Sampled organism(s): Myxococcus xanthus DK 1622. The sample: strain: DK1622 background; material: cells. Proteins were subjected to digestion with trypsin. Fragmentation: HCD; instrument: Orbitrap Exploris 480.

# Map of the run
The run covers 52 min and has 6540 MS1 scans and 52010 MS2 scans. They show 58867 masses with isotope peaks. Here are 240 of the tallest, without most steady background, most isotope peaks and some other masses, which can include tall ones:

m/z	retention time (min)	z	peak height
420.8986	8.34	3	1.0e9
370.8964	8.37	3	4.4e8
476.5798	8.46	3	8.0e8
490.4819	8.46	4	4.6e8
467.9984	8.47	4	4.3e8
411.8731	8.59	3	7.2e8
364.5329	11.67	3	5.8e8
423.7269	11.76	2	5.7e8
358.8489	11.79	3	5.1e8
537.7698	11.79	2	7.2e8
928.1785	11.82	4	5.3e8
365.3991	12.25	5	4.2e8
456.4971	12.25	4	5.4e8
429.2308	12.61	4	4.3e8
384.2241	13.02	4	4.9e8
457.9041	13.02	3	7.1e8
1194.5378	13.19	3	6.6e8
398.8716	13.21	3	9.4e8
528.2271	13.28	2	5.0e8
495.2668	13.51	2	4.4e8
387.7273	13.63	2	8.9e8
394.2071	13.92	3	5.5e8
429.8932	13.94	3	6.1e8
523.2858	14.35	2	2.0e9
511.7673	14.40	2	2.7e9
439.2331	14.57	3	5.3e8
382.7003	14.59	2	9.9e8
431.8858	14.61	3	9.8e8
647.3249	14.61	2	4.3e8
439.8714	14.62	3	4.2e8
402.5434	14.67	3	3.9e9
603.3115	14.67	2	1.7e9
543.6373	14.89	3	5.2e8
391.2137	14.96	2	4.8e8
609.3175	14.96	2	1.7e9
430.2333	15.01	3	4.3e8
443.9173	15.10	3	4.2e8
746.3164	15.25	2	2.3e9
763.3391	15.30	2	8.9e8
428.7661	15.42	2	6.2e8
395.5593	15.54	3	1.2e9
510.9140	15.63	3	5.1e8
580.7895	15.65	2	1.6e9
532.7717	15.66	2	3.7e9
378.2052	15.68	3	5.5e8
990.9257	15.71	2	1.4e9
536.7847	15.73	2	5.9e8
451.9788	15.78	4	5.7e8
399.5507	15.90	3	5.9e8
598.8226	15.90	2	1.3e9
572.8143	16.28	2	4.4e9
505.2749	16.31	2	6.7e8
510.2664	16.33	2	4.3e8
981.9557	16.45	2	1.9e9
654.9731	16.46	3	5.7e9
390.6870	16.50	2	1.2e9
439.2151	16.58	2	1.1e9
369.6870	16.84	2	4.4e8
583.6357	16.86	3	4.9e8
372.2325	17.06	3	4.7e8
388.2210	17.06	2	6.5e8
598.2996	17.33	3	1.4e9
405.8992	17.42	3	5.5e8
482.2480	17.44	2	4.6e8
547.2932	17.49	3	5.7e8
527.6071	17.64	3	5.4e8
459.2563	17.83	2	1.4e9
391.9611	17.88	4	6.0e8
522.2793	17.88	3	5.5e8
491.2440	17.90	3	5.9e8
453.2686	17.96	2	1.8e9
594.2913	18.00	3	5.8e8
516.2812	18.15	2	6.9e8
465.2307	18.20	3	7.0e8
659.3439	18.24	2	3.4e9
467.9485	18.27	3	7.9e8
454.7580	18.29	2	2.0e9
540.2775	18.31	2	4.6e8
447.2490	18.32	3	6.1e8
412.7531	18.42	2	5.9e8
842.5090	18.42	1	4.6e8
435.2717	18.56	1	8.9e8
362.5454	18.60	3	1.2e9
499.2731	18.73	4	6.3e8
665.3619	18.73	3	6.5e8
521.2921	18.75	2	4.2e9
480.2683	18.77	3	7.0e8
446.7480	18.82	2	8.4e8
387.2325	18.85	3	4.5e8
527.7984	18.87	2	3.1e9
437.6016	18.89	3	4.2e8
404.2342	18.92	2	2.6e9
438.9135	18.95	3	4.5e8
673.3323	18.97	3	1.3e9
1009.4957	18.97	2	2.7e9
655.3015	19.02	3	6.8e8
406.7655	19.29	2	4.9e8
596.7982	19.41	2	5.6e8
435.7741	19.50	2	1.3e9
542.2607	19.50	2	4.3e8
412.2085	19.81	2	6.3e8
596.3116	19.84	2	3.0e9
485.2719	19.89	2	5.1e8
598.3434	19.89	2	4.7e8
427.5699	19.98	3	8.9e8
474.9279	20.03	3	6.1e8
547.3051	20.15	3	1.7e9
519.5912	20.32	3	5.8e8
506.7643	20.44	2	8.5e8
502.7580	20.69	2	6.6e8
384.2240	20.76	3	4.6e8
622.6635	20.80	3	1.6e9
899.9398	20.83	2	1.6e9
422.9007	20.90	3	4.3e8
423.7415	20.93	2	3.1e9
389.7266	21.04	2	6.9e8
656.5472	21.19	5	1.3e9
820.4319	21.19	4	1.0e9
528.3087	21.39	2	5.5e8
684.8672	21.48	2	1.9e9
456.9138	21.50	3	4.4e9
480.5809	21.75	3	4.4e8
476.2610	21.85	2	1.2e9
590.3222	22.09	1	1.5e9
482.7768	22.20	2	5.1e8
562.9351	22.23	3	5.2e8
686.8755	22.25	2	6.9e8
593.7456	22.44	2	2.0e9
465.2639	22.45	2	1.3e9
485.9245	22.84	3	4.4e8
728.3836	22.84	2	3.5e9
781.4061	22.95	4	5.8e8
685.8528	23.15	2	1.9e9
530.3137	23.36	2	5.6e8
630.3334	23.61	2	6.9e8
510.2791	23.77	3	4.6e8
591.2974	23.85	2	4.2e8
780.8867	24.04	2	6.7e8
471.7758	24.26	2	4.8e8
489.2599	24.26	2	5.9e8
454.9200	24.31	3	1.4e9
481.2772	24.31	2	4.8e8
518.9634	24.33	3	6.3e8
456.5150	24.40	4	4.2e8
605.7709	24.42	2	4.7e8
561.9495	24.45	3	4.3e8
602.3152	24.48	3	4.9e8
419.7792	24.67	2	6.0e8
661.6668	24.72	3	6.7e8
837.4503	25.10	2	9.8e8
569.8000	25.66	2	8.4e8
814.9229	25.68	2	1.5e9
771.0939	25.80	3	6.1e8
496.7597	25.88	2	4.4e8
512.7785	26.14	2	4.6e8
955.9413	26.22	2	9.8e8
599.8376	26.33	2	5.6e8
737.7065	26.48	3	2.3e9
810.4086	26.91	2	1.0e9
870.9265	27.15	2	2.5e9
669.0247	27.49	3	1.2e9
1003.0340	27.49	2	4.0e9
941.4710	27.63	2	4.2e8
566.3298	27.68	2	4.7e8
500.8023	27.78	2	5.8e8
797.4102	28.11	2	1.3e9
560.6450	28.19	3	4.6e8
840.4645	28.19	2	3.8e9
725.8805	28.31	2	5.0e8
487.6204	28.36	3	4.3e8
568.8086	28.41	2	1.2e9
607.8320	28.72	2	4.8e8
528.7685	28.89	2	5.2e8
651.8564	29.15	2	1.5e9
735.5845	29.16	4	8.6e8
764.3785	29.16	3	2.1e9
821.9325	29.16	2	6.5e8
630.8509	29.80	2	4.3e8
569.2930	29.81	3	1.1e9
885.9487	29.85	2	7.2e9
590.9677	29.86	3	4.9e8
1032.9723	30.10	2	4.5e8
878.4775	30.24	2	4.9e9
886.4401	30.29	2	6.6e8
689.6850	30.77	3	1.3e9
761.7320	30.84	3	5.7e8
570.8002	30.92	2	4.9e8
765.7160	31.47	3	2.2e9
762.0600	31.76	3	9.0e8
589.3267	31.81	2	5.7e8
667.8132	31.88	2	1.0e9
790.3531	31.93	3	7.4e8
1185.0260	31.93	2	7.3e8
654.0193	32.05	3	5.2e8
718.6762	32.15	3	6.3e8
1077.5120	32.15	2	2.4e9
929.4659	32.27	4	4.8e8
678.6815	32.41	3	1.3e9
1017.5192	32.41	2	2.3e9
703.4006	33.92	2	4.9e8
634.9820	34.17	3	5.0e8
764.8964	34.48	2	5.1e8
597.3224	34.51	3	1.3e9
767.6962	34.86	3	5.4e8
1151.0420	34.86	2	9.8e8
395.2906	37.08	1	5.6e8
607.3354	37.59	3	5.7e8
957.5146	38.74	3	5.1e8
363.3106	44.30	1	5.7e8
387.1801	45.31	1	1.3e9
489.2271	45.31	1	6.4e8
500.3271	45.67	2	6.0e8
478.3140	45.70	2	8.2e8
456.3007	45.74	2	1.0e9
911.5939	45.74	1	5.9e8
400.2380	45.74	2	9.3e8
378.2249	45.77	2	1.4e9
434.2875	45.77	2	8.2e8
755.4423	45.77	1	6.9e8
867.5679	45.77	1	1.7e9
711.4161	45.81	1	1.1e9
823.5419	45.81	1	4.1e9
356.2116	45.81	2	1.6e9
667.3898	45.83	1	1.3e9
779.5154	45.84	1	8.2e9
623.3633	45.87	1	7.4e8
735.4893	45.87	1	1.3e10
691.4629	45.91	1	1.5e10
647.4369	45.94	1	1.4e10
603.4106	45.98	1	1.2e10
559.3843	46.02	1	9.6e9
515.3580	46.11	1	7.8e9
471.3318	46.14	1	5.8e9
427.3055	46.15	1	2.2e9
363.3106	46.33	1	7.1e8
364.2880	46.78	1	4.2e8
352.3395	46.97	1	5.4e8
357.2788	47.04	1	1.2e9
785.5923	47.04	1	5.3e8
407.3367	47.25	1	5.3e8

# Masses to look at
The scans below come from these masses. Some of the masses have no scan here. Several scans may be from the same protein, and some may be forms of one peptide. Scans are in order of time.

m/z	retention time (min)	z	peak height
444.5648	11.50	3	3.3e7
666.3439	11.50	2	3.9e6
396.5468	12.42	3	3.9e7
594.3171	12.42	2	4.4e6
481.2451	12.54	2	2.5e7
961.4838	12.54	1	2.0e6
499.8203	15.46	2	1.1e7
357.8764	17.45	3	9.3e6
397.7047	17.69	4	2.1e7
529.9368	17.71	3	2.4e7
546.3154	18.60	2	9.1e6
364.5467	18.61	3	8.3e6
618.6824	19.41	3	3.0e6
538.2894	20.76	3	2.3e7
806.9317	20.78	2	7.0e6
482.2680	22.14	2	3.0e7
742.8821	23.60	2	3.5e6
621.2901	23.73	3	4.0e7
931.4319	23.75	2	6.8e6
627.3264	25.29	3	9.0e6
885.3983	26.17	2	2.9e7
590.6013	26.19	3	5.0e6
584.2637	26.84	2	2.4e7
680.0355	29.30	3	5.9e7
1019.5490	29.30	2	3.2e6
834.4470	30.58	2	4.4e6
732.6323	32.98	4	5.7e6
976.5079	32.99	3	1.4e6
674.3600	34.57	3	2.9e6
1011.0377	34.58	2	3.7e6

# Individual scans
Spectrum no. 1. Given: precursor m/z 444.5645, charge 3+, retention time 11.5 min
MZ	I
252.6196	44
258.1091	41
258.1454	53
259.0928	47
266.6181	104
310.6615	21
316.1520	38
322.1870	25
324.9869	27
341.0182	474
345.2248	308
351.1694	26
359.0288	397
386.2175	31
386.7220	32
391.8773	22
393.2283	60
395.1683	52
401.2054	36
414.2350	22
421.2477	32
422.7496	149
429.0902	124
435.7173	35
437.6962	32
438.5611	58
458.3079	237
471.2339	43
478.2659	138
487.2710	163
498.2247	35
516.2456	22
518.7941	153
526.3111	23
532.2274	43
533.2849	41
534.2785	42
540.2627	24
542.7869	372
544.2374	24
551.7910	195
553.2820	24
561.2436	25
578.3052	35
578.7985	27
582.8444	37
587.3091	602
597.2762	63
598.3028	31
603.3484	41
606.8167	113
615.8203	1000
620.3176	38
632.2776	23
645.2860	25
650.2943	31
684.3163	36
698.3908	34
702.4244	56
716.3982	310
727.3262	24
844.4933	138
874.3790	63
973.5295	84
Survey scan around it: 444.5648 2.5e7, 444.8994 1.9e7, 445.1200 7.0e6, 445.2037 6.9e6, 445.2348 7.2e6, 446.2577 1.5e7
Peak labels:
345.22	y3 +VAR
458.31	y4 +L
716.40	y6 +EE
844.49	y7 +K
422.75	y7 2+
973.53	y8 +E
487.27	y8 2+
551.79	y9 2+ +E
587.31	y10 2+ +A
391.88	y10 3+
615.82	y11 2+ +G
874.38	b8
437.70	b8 2+
698.39	y6-H2O
414.24	y7-NH3 2+
478.27	y8-H2O 2+
542.79	y9-H2O 2+
578.31	y10-H2O 2+
578.80	y10-NH3 2+
606.82	y11-H2O 2+
727.33	b7-H2O
438.56	parent-H2O 3+
258.11	internal-GAE
258.15	internal-EK
259.09	internal-EE
Peptide matches: {"TGAEEKEELVAR": 0.99}
From: RNA polymerase sigma factor RpoD (rpoD, P17531)
Probably co-isolated: AEHGPSASGM[Oxidation]AFR/3 at m/z 445.20, with y2 322.19, b4 395.17, y4 540.26, b7 650.29, y6 684.32

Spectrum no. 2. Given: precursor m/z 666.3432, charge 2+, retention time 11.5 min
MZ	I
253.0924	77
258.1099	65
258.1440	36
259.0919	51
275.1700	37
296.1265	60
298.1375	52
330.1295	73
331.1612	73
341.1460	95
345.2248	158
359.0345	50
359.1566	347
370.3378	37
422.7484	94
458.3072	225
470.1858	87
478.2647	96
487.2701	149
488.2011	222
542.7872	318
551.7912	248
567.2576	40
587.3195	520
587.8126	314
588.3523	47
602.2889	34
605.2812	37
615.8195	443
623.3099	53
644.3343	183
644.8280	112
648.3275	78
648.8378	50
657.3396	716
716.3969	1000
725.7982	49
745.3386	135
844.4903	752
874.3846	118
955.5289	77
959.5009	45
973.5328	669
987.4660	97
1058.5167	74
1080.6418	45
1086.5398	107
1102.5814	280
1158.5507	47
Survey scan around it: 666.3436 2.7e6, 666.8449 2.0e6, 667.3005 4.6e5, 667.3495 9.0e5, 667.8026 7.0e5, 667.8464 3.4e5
Same neutral mass as scan 1, in a different charge state and at about the same time. Recurring here: scan 1's y4, y6, y7, y7 2+, y8, y8 2+, y9 2+ and y11 2+.
Peak labels:
345.22	y3 +VAR
458.31	y4 +L
716.40	y6 +EE
844.49	y7 +K
422.75	y7 2+
973.53	y8 +E
487.27	y8 2+
1102.58	y9 +E
551.79	y9 2+
615.82	y11 2+ +GA
359.16	b4
488.20	b5 +E
745.34	b7 +KE
874.38	b8 +E
987.47	b9 +L
1086.54	b10 +V
955.53	y8-H2O
478.26	y8-H2O 2+
542.79	y9-H2O 2+
341.15	b4-H2O
470.19	b5-H2O
331.16	a4
657.34	parent-H2O 2+
258.11	internal-GAE
258.14	internal-EK
259.09	internal-EE
330.13	internal-AEE
Peptide matches: {"TGAEEKEELVAR": 0.99}
From: RNA polymerase sigma factor RpoD (rpoD, P17531)

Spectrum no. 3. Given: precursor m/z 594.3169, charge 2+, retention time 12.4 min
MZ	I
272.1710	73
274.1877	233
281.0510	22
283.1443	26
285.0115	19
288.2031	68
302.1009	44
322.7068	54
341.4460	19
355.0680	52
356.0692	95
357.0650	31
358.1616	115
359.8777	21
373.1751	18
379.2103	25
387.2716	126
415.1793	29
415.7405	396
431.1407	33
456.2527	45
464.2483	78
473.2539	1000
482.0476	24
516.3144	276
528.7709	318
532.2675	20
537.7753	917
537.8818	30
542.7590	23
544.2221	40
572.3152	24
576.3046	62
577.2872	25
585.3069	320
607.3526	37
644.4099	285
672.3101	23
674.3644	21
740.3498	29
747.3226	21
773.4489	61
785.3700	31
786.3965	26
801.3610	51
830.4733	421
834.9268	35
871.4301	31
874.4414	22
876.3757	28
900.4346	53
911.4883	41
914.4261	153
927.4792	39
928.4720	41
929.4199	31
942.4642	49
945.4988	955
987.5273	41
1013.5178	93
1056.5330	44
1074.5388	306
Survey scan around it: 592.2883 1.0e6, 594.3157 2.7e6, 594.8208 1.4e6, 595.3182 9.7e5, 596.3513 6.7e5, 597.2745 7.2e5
Peak labels:
288.20	y2 +LR
387.27	y3 +V
516.31	y4 +E
644.41	y5 +K
322.71	y5 2+
773.45	y6 +E
830.47	y7 +G
415.74	y7 2+
945.50	y8 +D
473.25	y8 2+
1074.54	y9 +E
537.78	y9 2+
358.16	b3 +IED
415.18	b4 +G
544.22	b5 +E
801.36	b7 +KE
900.43	b8 +V
1013.52	b9 +L
927.48	y8-H2O
928.47	y8-NH3
464.25	y8-H2O 2+
1056.53	y9-H2O
528.77	y9-H2O 2+
585.31	parent-H2O 2+
302.10	internal-EDG
431.14	internal-EDGE
Peptide matches: {"IEDGEKEVLR": 0.99}
From: RNA polymerase sigma factor RpoD (rpoD, P17531)

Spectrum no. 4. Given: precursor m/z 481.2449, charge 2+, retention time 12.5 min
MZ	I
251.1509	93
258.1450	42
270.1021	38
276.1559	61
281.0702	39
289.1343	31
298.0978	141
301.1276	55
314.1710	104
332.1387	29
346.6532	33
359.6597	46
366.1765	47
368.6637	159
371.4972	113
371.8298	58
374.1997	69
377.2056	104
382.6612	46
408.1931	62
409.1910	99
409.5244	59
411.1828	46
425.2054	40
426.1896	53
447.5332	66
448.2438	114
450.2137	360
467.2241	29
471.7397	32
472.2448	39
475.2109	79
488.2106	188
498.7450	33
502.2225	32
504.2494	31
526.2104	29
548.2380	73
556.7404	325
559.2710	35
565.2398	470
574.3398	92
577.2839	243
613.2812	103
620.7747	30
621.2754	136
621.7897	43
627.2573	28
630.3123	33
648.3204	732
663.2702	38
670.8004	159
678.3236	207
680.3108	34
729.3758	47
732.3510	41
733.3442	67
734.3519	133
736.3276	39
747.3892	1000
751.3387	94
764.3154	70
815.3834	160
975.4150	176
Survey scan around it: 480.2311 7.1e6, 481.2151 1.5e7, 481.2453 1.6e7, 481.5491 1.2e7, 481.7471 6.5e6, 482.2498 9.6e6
Peak labels:
276.16	y2 +EK
377.21	y3 +T
448.24	y4 +A
577.28	y5 +E
648.32	y6 +A
747.39	y7 +V
374.20	y7 2+
314.17	b3 +DVV
815.38	b8
258.15	y2-H2O
559.27	y5-H2O
630.31	y6-H2O
729.38	y7-H2O
472.24	parent-H2O 2+
Peptide matches: {"DVVAEATEK": 0.99}
From: RNA polymerase sigma factor RpoD (rpoD, P17531)
Probably co-isolated: TDLHC[Carbamidomethyl]HLDGSMR/3 at m/z 481.21, with y4 450.21, b4 467.22, y5 565.24, b5 627.26, y6 678.32, b6 764.32, y8 975.42

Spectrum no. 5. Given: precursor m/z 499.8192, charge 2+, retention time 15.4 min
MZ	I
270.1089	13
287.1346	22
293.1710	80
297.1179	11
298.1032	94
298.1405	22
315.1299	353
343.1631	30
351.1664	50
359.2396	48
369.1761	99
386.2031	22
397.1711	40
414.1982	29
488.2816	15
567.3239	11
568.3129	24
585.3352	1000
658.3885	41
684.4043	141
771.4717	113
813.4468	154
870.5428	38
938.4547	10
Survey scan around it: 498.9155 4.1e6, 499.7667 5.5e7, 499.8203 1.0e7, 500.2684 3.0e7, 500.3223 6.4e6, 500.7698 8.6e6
Peak labels:
658.39	y6
771.47	y7 +L
870.54	y8 +V
Peptide matches: {"KVLATLTPR": 0.90}
From: RNA polymerase sigma factor RpoD (rpoD, P17531)
Probably co-isolated: ANEVPEAIR/2 at m/z 499.77, with b3 315.13, y3 359.24, b4 414.20, y4 488.28, y5 585.34, y6 684.40, y7 813.45

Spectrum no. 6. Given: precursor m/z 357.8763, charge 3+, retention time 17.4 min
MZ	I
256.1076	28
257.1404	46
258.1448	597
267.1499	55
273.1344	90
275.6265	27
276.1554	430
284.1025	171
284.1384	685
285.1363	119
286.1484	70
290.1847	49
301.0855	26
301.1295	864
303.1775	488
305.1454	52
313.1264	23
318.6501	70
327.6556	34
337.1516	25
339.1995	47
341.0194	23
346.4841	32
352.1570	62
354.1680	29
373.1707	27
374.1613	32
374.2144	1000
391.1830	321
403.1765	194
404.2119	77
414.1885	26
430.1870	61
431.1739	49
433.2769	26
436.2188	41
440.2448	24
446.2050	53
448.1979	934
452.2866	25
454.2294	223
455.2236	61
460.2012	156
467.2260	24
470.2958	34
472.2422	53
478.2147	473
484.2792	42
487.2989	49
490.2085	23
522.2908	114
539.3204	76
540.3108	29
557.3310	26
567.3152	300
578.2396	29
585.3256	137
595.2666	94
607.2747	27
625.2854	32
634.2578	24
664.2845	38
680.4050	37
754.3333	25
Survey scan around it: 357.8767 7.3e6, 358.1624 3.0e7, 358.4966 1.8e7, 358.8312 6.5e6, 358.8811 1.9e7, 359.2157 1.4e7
Peak labels:
303.18	y3 +AGR
374.21	y4 +A
487.30	y5 +L
472.24	b4
585.33	b5 +L
286.15	y3-NH3
339.20	b3-H2O
454.23	b4-H2O
567.32	b5-H2O
557.33	a5
470.30	internal-KDLL
Peptide matches: {"EVKDLLAAGR": 0.90}
From: RNA polymerase sigma factor RpoD (rpoD, P17531)
Probably co-isolated: YHFFSDEK/3 at m/z 358.16, with y2 276.16, b2 301.13, y3 391.18, b3 448.20, y4 478.21, b4 595.27, y5 625.29

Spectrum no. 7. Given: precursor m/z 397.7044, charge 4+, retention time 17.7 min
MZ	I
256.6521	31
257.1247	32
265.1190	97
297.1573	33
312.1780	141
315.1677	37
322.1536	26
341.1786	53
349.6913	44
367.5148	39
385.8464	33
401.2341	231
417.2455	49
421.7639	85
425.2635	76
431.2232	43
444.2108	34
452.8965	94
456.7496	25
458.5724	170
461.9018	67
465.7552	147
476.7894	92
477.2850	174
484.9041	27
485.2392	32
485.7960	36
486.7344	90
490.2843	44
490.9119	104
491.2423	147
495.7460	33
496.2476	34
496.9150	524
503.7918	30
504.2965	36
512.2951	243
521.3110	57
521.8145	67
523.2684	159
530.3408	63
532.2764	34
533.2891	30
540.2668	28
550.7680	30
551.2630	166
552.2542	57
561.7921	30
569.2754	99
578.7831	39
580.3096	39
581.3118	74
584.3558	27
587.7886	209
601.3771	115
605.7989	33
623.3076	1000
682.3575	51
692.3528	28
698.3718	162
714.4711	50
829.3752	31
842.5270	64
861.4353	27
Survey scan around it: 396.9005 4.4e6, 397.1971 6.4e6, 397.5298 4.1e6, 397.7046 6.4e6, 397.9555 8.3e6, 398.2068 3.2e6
Peak labels:
417.25	y3 +LER
532.28	y4 +D
401.23	y6 2+ +LR
465.76	y7 2+ +E
523.27	y8 2+ +D
587.79	y9 2+ +E
623.31	y10 2+ +A
458.57	y11 3+ +K
496.92	y12 3+ +D
456.75	y7-H2O 2+
578.78	y9-H2O 2+
315.17	internal-DKA
444.21	internal-DKAE
Peptide matches: {"VDKAEDELRDLER": 0.99}
From: RNA polymerase sigma factor RpoD (rpoD, P17531)
Probably co-isolated: AQEYWSIHR/3 at m/z 397.20, with y2 312.18, y3 425.26, y4 512.30, y5 698.37, y6 861.44

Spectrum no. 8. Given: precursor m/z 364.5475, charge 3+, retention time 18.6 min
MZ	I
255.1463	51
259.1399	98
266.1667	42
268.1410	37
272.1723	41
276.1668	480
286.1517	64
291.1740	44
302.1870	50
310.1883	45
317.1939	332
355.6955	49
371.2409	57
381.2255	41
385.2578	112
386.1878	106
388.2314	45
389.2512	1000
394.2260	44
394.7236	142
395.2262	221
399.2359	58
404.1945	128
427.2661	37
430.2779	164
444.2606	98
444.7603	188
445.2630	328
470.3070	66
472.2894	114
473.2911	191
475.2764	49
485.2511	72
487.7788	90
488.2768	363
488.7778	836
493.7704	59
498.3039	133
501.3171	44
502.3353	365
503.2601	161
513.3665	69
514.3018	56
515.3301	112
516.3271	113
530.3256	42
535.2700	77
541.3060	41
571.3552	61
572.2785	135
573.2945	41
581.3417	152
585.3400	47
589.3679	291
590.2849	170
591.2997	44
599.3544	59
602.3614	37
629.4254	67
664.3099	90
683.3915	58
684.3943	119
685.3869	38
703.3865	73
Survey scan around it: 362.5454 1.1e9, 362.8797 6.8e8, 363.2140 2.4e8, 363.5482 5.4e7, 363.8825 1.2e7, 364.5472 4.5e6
Peak labels:
276.17	y2 +TR
389.25	y3 +L
502.34	y4 +L
589.37	y5 +S
388.23	y7 2+ +SV
404.19	b4
503.26	b5 +V
590.28	b6 +S
703.39	b7 +L
259.14	y2-NH3
371.24	y3-H2O
571.36	y5-H2O
386.19	b4-H2O
485.25	b5-H2O
572.28	b6-H2O
Peptide matches: {"KMGSVSLLTR": 0.99}
From: RNA polymerase sigma factor RpoD (rpoD, P17531)
Probably co-isolated: KWGYELAAR/3 at m/z 365.20, with y3 317.19, y4 430.28, b4 535.27, b5 664.31

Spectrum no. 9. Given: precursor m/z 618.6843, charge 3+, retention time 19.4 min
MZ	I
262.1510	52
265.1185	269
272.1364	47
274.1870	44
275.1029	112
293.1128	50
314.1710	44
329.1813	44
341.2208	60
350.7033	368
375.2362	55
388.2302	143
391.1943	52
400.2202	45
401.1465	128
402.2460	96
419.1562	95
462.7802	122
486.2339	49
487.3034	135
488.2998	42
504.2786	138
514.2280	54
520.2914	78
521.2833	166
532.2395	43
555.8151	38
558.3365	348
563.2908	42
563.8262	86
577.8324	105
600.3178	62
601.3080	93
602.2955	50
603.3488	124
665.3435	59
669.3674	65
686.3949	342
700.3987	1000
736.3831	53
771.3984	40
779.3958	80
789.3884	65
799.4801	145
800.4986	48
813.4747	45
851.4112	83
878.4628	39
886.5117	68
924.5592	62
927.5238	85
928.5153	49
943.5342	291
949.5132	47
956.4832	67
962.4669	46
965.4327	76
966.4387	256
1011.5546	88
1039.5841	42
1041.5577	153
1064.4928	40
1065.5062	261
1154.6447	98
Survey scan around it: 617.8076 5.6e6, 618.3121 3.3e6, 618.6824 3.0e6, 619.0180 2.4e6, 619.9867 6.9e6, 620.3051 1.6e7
Peak labels:
375.24	y3 +SLR
504.28	y4 +E
603.35	y5 +V
700.40	y6 +P
350.70	y6 2+
927.52	b8
1041.56	b9 +N
521.28	b9 2+
1154.64	b10 +L
577.83	b10 2+
Peptide matches: {"IKKVEEEANLPVESLR": 0.90}
From: RNA polymerase sigma factor RpoD (rpoD, P17531)

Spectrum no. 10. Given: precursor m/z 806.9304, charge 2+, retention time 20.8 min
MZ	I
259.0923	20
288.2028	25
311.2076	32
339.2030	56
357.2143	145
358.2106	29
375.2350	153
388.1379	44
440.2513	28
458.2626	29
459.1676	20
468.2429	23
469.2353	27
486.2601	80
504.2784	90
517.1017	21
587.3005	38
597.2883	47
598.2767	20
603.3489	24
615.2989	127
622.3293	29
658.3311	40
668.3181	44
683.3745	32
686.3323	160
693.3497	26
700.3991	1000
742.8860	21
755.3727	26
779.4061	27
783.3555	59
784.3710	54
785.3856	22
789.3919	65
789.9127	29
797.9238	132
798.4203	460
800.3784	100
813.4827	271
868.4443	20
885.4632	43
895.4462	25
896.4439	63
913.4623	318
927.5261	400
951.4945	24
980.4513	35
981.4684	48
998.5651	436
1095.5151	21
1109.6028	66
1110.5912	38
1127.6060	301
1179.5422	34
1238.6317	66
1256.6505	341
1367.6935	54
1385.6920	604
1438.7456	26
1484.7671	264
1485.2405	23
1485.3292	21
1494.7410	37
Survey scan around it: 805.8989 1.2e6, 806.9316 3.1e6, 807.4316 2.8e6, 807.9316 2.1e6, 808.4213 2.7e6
Compared with scan 9, this peptide measures about 241.18 Da lighter. Recurring here: that scan's y3, y4, y5 and y6. Shifted by that mass: that scan's b8 to 686.33 (b6 here), b9 to 800.38 (b7 here), b10 to 913.46 (b8 here).
Peak labels:
288.20	y2 +LR
375.24	y3 +S
504.28	y4 +E
603.35	y5 +V
700.40	y6 +P
813.48	y7 +L
927.53	y8 +N
998.57	y9 +A
1127.61	y10 +E
1256.65	y11 +E
1385.69	y12 +E
693.35	y12 2+
1484.77	y13 +V
742.89	y13 2+
357.21	b3 +KVE
486.26	b4 +E
615.30	b5 +E
686.33	b6 +A
800.38	b7 +N
913.46	b8 +L
1238.63	b11 +PVE
1438.75	b13 +SL
358.21	y3-NH3
683.37	y6-NH3
1367.69	y12-H2O
339.20	b3-H2O
468.24	b4-H2O
597.29	b5-H2O
598.28	b5-NH3
783.36	b7-NH3
895.45	b8-H2O
896.44	b8-NH3
458.26	a4
587.30	a5
885.46	a8
797.92	parent-H2O 2+
798.42	parent-NH3 2+
259.09	internal-EE
388.14	internal-EEE
Peptide matches: {"KVEEEANLPVESLR": 0.99}
From: RNA polymerase sigma factor RpoD (rpoD, P17531)

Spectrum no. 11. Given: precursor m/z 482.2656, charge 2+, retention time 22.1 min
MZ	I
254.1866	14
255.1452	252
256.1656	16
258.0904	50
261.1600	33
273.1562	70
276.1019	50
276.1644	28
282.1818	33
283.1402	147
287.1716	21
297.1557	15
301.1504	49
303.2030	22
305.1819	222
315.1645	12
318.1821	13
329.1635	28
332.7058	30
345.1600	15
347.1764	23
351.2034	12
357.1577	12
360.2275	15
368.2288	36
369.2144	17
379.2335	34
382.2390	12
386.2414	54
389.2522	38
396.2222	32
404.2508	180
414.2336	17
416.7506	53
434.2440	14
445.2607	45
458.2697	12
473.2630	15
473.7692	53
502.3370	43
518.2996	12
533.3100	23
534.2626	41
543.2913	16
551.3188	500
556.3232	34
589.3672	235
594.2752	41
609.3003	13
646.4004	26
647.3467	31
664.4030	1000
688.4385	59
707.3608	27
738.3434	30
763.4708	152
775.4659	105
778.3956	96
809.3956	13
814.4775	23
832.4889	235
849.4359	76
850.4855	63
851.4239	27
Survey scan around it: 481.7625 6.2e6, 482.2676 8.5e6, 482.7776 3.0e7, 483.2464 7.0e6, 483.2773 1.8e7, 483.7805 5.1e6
Relative to scan 8, the neutral mass is about 128.10 Da lighter. Shared peaks include scan 8's y2, y3, y4 and y5.
Peak labels:
276.16	y2 +TR
389.25	y3 +L
502.34	y4 +L
589.37	y5 +S
688.44	y6 +V
775.47	y7 +S
832.49	y8 +G
416.75	y8 2+
276.10	b3 +MGS
379.23	y7-H2O 2+
814.48	y8-H2O
258.09	b3-H2O
357.16	b4-H2O
473.26	parent-H2O 2+
Peptide matches: {"MGSVSLLTR": 0.90}
From: RNA polymerase sigma factor RpoD (rpoD, P17531)

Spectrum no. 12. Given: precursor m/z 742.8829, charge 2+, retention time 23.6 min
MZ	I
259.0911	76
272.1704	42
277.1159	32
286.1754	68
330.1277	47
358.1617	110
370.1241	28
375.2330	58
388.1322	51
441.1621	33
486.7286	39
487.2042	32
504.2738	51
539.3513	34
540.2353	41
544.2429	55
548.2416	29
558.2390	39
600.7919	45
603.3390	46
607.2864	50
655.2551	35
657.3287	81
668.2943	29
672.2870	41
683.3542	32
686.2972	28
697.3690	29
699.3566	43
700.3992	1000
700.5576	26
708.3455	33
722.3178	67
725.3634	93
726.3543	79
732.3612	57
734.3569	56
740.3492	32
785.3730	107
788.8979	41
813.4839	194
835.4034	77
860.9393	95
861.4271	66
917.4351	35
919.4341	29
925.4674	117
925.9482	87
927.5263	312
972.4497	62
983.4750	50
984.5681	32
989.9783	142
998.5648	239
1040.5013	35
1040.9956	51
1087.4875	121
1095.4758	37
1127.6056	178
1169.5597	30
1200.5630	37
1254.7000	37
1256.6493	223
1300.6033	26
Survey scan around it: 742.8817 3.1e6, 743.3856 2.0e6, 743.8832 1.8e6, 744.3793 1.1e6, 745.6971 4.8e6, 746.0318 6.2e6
Against scan 10, this peptide measures about 128.10 Da lighter. The peaks in common include that scan's y3, y4, y6, y7, y8, y9, y10 and y11. Moved by the same mass: that scan's b4 to 358.16 (b3 here), b5 to 487.20 (b4 here), b6 to 558.24 (b5 here), b7 to 672.29 (b6 here), b8 to 785.37 (b7 here).
Peak labels:
375.23	y3 +SLR
504.27	y4 +E
700.40	y6 +PV
813.48	y7 +L
927.53	y8 +N
998.56	y9 +A
1127.61	y10 +E
1256.65	y11 +E
358.16	b3 +VEE
487.20	b4 +E
558.24	b5 +A
672.29	b6 +N
785.37	b7 +L
540.24	b5-H2O
655.26	b6-NH3
259.09	internal-EE
330.13	internal-EEA
370.12	internal-EEE-H2O
388.13	internal-EEE
Peptide matches: {"VEEEANLPVESLR": 0.99}
From: RNA polymerase sigma factor RpoD (rpoD, P17531)

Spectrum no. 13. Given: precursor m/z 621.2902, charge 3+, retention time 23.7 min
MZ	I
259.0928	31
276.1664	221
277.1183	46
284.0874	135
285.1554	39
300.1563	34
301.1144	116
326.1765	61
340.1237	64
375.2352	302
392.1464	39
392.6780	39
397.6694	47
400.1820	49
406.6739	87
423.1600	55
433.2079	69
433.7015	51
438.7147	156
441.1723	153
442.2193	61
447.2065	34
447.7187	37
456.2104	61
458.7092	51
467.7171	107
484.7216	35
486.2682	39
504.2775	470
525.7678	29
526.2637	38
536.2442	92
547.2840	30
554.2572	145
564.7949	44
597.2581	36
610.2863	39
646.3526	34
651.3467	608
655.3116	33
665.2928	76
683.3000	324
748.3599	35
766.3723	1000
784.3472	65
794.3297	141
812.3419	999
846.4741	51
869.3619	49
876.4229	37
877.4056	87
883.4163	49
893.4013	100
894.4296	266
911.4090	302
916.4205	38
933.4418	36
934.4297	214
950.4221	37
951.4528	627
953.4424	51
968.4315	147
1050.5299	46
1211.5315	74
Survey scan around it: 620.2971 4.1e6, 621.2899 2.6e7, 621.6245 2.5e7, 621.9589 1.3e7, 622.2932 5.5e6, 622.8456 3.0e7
Peak labels:
276.17	y2 +TR
375.24	y3 +V
504.28	y4 +E
651.35	y5 +F
326.18	y5 2+
766.37	y6 +D
894.43	y7 +Q
447.72	y7 2+
951.45	y8 +G
1050.53	y9 +V
525.77	y9 2+
340.12	b3 +SDH
441.17	b4 +T
554.26	b5 +L
683.30	b6 +E
812.34	b7 +E
406.67	b7 2+
911.41	b8 +V
456.21	b8 2+
968.43	b9 +G
484.72	b9 2+
486.27	y4-H2O
748.36	y6-H2O
876.42	y7-H2O
877.41	y7-NH3
438.71	y7-H2O 2+
933.44	y8-H2O
934.43	y8-NH3
467.72	y8-NH3 2+
423.16	b4-H2O
536.24	b5-H2O
665.29	b6-H2O
794.33	b7-H2O
397.67	b7-H2O 2+
893.40	b8-H2O
447.21	b8-H2O 2+
950.42	b9-H2O
597.26	b11-H2O 2+
526.26	a5
784.35	a7
883.42	a8
259.09	internal-EE
277.12	internal-FE
285.16	internal-VGQ
301.11	internal-GQD
392.15	internal-DFE
400.18	internal-VGQD
Peptide matches: {"SDHTLEEVGQDFEVTR": 0.99}
From: RNA polymerase sigma factor RpoD (rpoD, P17531)

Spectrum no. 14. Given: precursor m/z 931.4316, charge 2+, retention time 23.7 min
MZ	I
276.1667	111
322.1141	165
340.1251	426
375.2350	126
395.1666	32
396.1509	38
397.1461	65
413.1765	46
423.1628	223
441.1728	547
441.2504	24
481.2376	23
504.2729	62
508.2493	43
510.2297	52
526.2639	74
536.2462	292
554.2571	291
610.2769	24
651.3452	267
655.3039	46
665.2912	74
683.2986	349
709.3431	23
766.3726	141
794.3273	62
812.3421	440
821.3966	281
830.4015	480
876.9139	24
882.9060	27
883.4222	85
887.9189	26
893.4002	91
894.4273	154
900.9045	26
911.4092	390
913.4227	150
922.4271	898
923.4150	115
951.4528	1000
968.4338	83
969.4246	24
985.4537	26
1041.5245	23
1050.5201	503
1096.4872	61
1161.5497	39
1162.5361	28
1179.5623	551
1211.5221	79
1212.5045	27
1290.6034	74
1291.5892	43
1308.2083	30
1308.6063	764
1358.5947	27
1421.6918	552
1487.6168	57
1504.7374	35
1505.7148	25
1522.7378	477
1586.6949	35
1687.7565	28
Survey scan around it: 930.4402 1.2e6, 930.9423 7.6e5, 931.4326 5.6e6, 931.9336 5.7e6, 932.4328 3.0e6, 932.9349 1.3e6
The same neutral mass as scan 13, in a different charge state and at about the same time. Recurring here: scan 13's y2, y3, y4, y5, y6, y7, y8 and y9.
Peak labels:
276.17	y2 +TR
375.24	y3 +V
504.27	y4 +E
651.35	y5 +F
766.37	y6 +D
894.43	y7 +Q
951.45	y8 +G
1050.52	y9 +V
1179.56	y10 +E
1308.61	y11 +E
1421.69	y12 +L
1522.74	y13 +T
830.40	y14 2+ +H
887.92	y15 2+ +D
340.13	b3 +SDH
441.17	b4 +T
554.26	b5 +L
683.30	b6 +E
812.34	b7 +E
911.41	b8 +V
968.43	b9 +G
1096.49	b10 +Q
1211.52	b11 +D
1358.59	b12 +F
1487.62	b13 +E
1586.69	b14 +V
1687.76	b15 +T
1161.55	y10-H2O
1162.54	y10-NH3
1290.60	y11-H2O
1291.59	y11-NH3
1504.74	y13-H2O
1505.71	y13-NH3
821.40	y14-H2O 2+
322.11	b3-H2O
423.16	b4-H2O
536.25	b5-H2O
665.29	b6-H2O
794.33	b7-H2O
893.40	b8-H2O
413.18	a4
526.26	a5
655.30	a6
922.43	parent-H2O 2+
481.24	internal-HTLE
Peptide matches: {"SDHTLEEVGQDFEVTR": 0.99}
From: RNA polymerase sigma factor RpoD (rpoD, P17531)

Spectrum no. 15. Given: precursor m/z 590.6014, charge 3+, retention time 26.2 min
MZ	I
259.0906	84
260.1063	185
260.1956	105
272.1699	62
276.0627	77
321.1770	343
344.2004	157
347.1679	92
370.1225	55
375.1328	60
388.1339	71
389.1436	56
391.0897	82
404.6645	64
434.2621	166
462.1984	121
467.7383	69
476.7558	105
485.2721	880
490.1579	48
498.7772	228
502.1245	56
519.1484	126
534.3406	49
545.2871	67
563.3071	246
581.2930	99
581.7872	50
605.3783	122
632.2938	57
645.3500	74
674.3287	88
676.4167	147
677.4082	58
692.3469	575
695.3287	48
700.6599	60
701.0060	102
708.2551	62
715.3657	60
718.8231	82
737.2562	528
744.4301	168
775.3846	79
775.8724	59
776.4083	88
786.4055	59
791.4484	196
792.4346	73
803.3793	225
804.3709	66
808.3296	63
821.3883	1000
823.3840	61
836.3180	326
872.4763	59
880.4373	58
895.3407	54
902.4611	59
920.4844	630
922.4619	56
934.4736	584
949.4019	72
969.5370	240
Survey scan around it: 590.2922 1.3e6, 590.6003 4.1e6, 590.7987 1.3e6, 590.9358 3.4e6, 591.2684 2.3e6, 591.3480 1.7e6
Peak labels:
321.18	y3 +SSK
434.26	y4 +L
563.31	y5 +E
692.35	y6 +E
821.39	y7 +E
934.47	y8 +L
467.74	y8 2+
347.17	b3 +FAQ
462.20	b4 +D
737.26	b6 +C[Carbamidomethyl]D
836.32	b7 +V
949.40	b8 +L
545.29	y5-H2O
674.33	y6-H2O
803.38	y7-H2O
804.37	y7-NH3
808.33	a7
259.09	internal-EE
276.06	internal-DC[Carbamidomethyl]
370.12	internal-EEE-H2O
375.13	internal-C[Carbamidomethyl]DV
388.13	internal-EEE
391.09	internal-DC[Carbamidomethyl]D
490.16	internal-DC[Carbamidomethyl]DV
519.15	internal-QDC[Carbamidomethyl]D
Peptide matches: {"FAQDC[Carbamidomethyl]DVLEEELSSK": 0.99}
From: RNA polymerase sigma factor RpoD (rpoD, P17531)

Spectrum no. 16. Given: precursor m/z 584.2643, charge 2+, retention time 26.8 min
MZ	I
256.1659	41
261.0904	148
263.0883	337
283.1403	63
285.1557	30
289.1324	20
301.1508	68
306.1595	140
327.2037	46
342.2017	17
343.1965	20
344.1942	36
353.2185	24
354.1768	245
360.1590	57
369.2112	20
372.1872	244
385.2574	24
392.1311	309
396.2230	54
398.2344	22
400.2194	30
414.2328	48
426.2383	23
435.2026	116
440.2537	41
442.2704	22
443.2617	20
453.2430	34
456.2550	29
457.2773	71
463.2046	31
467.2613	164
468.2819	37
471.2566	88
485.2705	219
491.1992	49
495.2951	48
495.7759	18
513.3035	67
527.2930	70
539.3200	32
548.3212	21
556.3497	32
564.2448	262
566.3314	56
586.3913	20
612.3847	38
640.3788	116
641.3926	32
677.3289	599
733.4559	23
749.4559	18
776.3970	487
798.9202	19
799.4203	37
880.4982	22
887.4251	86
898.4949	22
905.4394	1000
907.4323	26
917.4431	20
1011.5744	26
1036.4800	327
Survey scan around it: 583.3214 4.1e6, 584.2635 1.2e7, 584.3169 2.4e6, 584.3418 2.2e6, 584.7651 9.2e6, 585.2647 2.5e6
Peak labels:
306.16	y2 +MR
435.20	y3 +E
564.24	y4 +E
677.33	y5 +L
776.40	y6 +V
905.44	y7 +E
1036.48	y8 +M
263.09	b2 +MM
392.13	b3 +E
491.20	b4 +V
289.13	y2-NH3
887.43	y7-H2O
463.20	a4
261.09	internal-ME
342.20	internal-EVL
360.16	internal-MEV
Peptide matches: {"MMEVLEEMR": 0.99}
From: RNA polymerase sigma factor RpoD (rpoD, P17531)

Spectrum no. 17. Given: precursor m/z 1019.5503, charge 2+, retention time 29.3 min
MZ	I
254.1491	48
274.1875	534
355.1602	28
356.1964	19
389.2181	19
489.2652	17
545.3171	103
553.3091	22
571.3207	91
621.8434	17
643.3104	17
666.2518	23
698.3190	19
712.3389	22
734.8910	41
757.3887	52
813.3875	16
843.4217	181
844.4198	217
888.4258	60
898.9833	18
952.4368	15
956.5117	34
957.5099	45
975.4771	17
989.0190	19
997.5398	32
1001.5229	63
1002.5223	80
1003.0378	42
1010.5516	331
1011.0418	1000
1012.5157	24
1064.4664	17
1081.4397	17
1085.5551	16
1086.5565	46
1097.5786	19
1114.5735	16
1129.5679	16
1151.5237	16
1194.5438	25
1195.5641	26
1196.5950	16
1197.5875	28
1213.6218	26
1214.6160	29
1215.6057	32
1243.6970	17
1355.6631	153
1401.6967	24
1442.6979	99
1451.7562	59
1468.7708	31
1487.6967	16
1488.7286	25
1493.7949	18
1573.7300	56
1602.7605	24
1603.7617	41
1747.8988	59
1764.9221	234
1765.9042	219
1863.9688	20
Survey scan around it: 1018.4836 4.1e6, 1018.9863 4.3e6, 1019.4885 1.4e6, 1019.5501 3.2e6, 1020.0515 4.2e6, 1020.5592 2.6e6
Peak labels:
274.19	y2 +VR
389.22	y3 +D
545.32	y4 +R
1001.52	y8
621.84	y10 2+ +QL
1468.77	y12 +PE
734.89	y12 2+
898.98	y15 2+ +NLT
356.20	b3 +QLN
1493.79	b13
1764.92	b15 +RD
1863.97	b16 +V
643.31	y5-NH3
1097.58	y9-NH3
1451.76	y12-NH3
1747.90	b15-NH3
1010.55	parent-H2O 2+
1011.04	parent-NH3 2+
355.16	internal-PEQ
1002.52	y8 iso1
Peptide matches: {"QLNLTPEQLEVLDRDVR": 0.99}
From: RNA polymerase sigma factor RpoD (rpoD, P17531)
Probably co-isolated: GTLYDSWQEIPGAEAAEAK/2 at m/z 1018.48, with y5 489.27, y9 843.42, y10 956.51, y11 1085.56

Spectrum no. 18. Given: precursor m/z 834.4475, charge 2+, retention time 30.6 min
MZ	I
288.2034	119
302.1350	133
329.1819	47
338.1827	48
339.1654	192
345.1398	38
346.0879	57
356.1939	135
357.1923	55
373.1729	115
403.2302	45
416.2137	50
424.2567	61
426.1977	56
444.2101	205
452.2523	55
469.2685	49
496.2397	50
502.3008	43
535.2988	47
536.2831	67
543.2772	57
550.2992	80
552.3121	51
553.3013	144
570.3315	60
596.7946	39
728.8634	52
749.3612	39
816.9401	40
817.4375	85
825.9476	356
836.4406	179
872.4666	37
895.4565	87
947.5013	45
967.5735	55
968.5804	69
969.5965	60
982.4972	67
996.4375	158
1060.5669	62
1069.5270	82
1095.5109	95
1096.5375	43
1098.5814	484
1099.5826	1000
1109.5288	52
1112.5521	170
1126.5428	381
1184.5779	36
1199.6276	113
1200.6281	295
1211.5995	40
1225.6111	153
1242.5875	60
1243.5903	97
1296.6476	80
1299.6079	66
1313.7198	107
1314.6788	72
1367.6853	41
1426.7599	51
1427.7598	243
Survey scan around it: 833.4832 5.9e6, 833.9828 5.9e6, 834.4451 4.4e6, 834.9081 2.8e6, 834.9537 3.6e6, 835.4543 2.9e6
Peak labels:
403.23	y3 +LDR
502.30	y4 +V
1098.58	y9
1199.63	y10 +T
1426.76	y12 +NL
356.19	b3 +QLN
570.33	b5 +LT
338.18	b3-H2O
339.17	b3-NH3
452.25	b4-NH3
552.31	b5-H2O
553.30	b5-NH3
825.95	parent-NH3 2+
329.18	internal-NLT
Peptide matches: {"QLNLTPEQLEVLDR": 0.90}
From: RNA polymerase sigma factor RpoD (rpoD, P17531)
Probably co-isolated: SDVAAVGSSPDFEFLK/2 at m/z 834.91, with b3 302.14, b4 373.17, b5 444.21, b6 543.28, y7 895.46, y9 1069.53, y10 1126.54, y11 1225.61, y12 1296.65, y13 1367.69

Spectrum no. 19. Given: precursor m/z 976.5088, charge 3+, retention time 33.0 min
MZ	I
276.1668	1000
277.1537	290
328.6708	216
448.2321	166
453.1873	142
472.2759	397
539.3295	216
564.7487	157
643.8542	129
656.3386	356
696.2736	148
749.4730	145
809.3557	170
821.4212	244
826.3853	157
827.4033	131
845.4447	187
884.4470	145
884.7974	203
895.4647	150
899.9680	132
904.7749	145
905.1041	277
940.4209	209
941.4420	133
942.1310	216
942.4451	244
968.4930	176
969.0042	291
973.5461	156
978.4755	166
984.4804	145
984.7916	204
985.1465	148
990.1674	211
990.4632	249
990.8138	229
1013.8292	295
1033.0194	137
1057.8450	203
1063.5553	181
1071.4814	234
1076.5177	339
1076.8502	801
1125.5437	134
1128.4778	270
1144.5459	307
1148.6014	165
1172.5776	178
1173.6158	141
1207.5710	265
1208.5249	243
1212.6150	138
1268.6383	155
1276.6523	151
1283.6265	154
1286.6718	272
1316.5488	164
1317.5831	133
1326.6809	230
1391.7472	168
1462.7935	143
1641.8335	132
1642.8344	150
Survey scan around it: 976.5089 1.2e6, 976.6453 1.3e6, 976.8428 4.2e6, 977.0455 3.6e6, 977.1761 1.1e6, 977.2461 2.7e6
Peak labels:
472.28	y4
845.44	y7 +MEL
973.55	y8 +K
1173.62	y10 +AE
643.85	y11 2+ +I
1212.62	y21 2+
1276.65	y22 2+ +Q
277.15	b2 +YL
1286.67	b11
1641.83	b14 +PEE
821.42	b14 2+
1033.02	b18-H2O 2+
1642.83	b14 iso1
Peptide matches: {"YLVQEIGREPTPEEIAEKMELPLDK": 0.90}
From: RNA polymerase sigma factor RpoD (rpoD, P17531)

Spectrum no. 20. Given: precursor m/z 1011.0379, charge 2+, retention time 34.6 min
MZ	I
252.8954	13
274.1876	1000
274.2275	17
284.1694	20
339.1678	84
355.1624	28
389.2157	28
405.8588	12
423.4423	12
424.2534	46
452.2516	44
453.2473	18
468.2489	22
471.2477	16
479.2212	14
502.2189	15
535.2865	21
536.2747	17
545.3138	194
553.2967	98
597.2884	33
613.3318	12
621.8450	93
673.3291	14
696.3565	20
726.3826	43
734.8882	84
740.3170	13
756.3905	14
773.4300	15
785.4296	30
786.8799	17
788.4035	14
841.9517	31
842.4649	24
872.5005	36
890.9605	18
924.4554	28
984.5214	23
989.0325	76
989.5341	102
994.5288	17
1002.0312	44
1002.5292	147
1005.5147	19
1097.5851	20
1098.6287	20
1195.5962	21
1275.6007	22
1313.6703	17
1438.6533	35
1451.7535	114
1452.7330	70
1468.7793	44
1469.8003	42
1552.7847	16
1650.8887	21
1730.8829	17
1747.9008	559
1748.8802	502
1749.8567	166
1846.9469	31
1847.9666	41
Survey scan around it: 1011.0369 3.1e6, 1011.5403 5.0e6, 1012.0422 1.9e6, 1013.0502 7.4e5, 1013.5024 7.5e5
Against scan 17, the neutral mass is about 17.02 Da lighter. Shared peaks include that scan's y2, y3, y4, y10 2+, y12 and y12 2+. Moved by the same mass: that scan's b3 to 339.17, b15 to 1747.90, b16 to 1846.95.
Peak labels:
274.19	y2 +VR
389.22	y3 +D
545.31	y4 +R
773.43	y6 +LD
872.50	y7 +V
621.85	y10 2+ +QLE
1468.78	y12 +PE
734.89	y12 2+
785.43	y13 2+ +T
841.95	y14 2+ +L
339.17	b3 +[Gln->pyro-Glu]-QLN
452.25	b4 +L
553.30	b5 +T
1747.90	b15
1846.95	b16 +V
756.39	y6-NH3
984.52	y8-NH3
1097.59	y9-NH3
613.33	y10-NH3 2+
1451.75	y12-NH3
726.38	y12-NH3 2+
1552.78	y13-NH3
535.29	b5-H2O
536.27	b5-NH3
1730.88	b15-NH3
424.25	a4
1002.03	parent-H2O 2+
1002.53	parent-NH3 2+
355.16	internal-PEQ
468.25	internal-PEQL
597.29	internal-PEQLE
696.36	internal-PEQLEV
Peptide matches: {"[Gln->pyro-Glu]-QLNLTPEQLEVLDRDVR": 0.99}
From: RNA polymerase sigma factor RpoD (rpoD, P17531)

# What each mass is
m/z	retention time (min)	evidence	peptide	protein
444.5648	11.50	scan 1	TGAEEKEELVAR	rpoD
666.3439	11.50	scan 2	TGAEEKEELVAR	rpoD
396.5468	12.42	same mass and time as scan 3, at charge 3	IEDGEKEVLR	rpoD
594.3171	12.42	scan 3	IEDGEKEVLR	rpoD
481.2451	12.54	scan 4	DVVAEATEK	rpoD
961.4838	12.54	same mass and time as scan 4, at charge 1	DVVAEATEK	rpoD
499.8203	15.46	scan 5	KVLATLTPR	rpoD
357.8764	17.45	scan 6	EVKDLLAAGR	rpoD
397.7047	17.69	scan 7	VDKAEDELRDLER	rpoD
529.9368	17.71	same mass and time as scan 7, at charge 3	VDKAEDELRDLER	rpoD
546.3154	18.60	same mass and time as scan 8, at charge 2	KMGSVSLLTR	rpoD
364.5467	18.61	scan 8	KMGSVSLLTR	rpoD
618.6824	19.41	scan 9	IKKVEEEANLPVESLR	rpoD
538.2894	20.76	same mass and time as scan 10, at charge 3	KVEEEANLPVESLR	rpoD
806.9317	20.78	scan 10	KVEEEANLPVESLR	rpoD
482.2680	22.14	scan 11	MGSVSLLTR	rpoD
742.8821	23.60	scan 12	VEEEANLPVESLR	rpoD
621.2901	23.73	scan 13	SDHTLEEVGQDFEVTR	rpoD
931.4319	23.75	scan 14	SDHTLEEVGQDFEVTR	rpoD
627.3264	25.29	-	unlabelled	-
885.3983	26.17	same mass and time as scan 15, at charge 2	FAQDC[Carbamidomethyl]DVLEEELSSK	rpoD
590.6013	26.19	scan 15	FAQDC[Carbamidomethyl]DVLEEELSSK	rpoD
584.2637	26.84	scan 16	MMEVLEEMR	rpoD
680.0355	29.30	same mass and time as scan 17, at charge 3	QLNLTPEQLEVLDRDVR	rpoD
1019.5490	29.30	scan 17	QLNLTPEQLEVLDRDVR	rpoD
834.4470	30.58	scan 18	QLNLTPEQLEVLDR	rpoD
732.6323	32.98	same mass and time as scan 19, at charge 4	YLVQEIGREPTPEEIAEKMELPLDK	rpoD
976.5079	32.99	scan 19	YLVQEIGREPTPEEIAEKMELPLDK	rpoD
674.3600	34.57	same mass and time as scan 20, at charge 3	[Gln->pyro-Glu]-QLNLTPEQLEVLDRDVR	rpoD
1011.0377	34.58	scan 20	[Gln->pyro-Glu]-QLNLTPEQLEVLDRDVR	rpoD

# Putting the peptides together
- Scans 1, 2, 3, 4, 5, 6, 7, 8, 9, 10, 11, 12, 13, 14, 15, 16, 17, 18, 19 and 20: 17 peptides of RNA polymerase sigma factor RpoD (rpoD, P17531). These scans cover residues 38-58, 108-117, 205-214, 224-233, 312-326, 348-356, 376-388, 417-433, 439-454, 564-588, 641-649 and 664-679 of its 708 residues.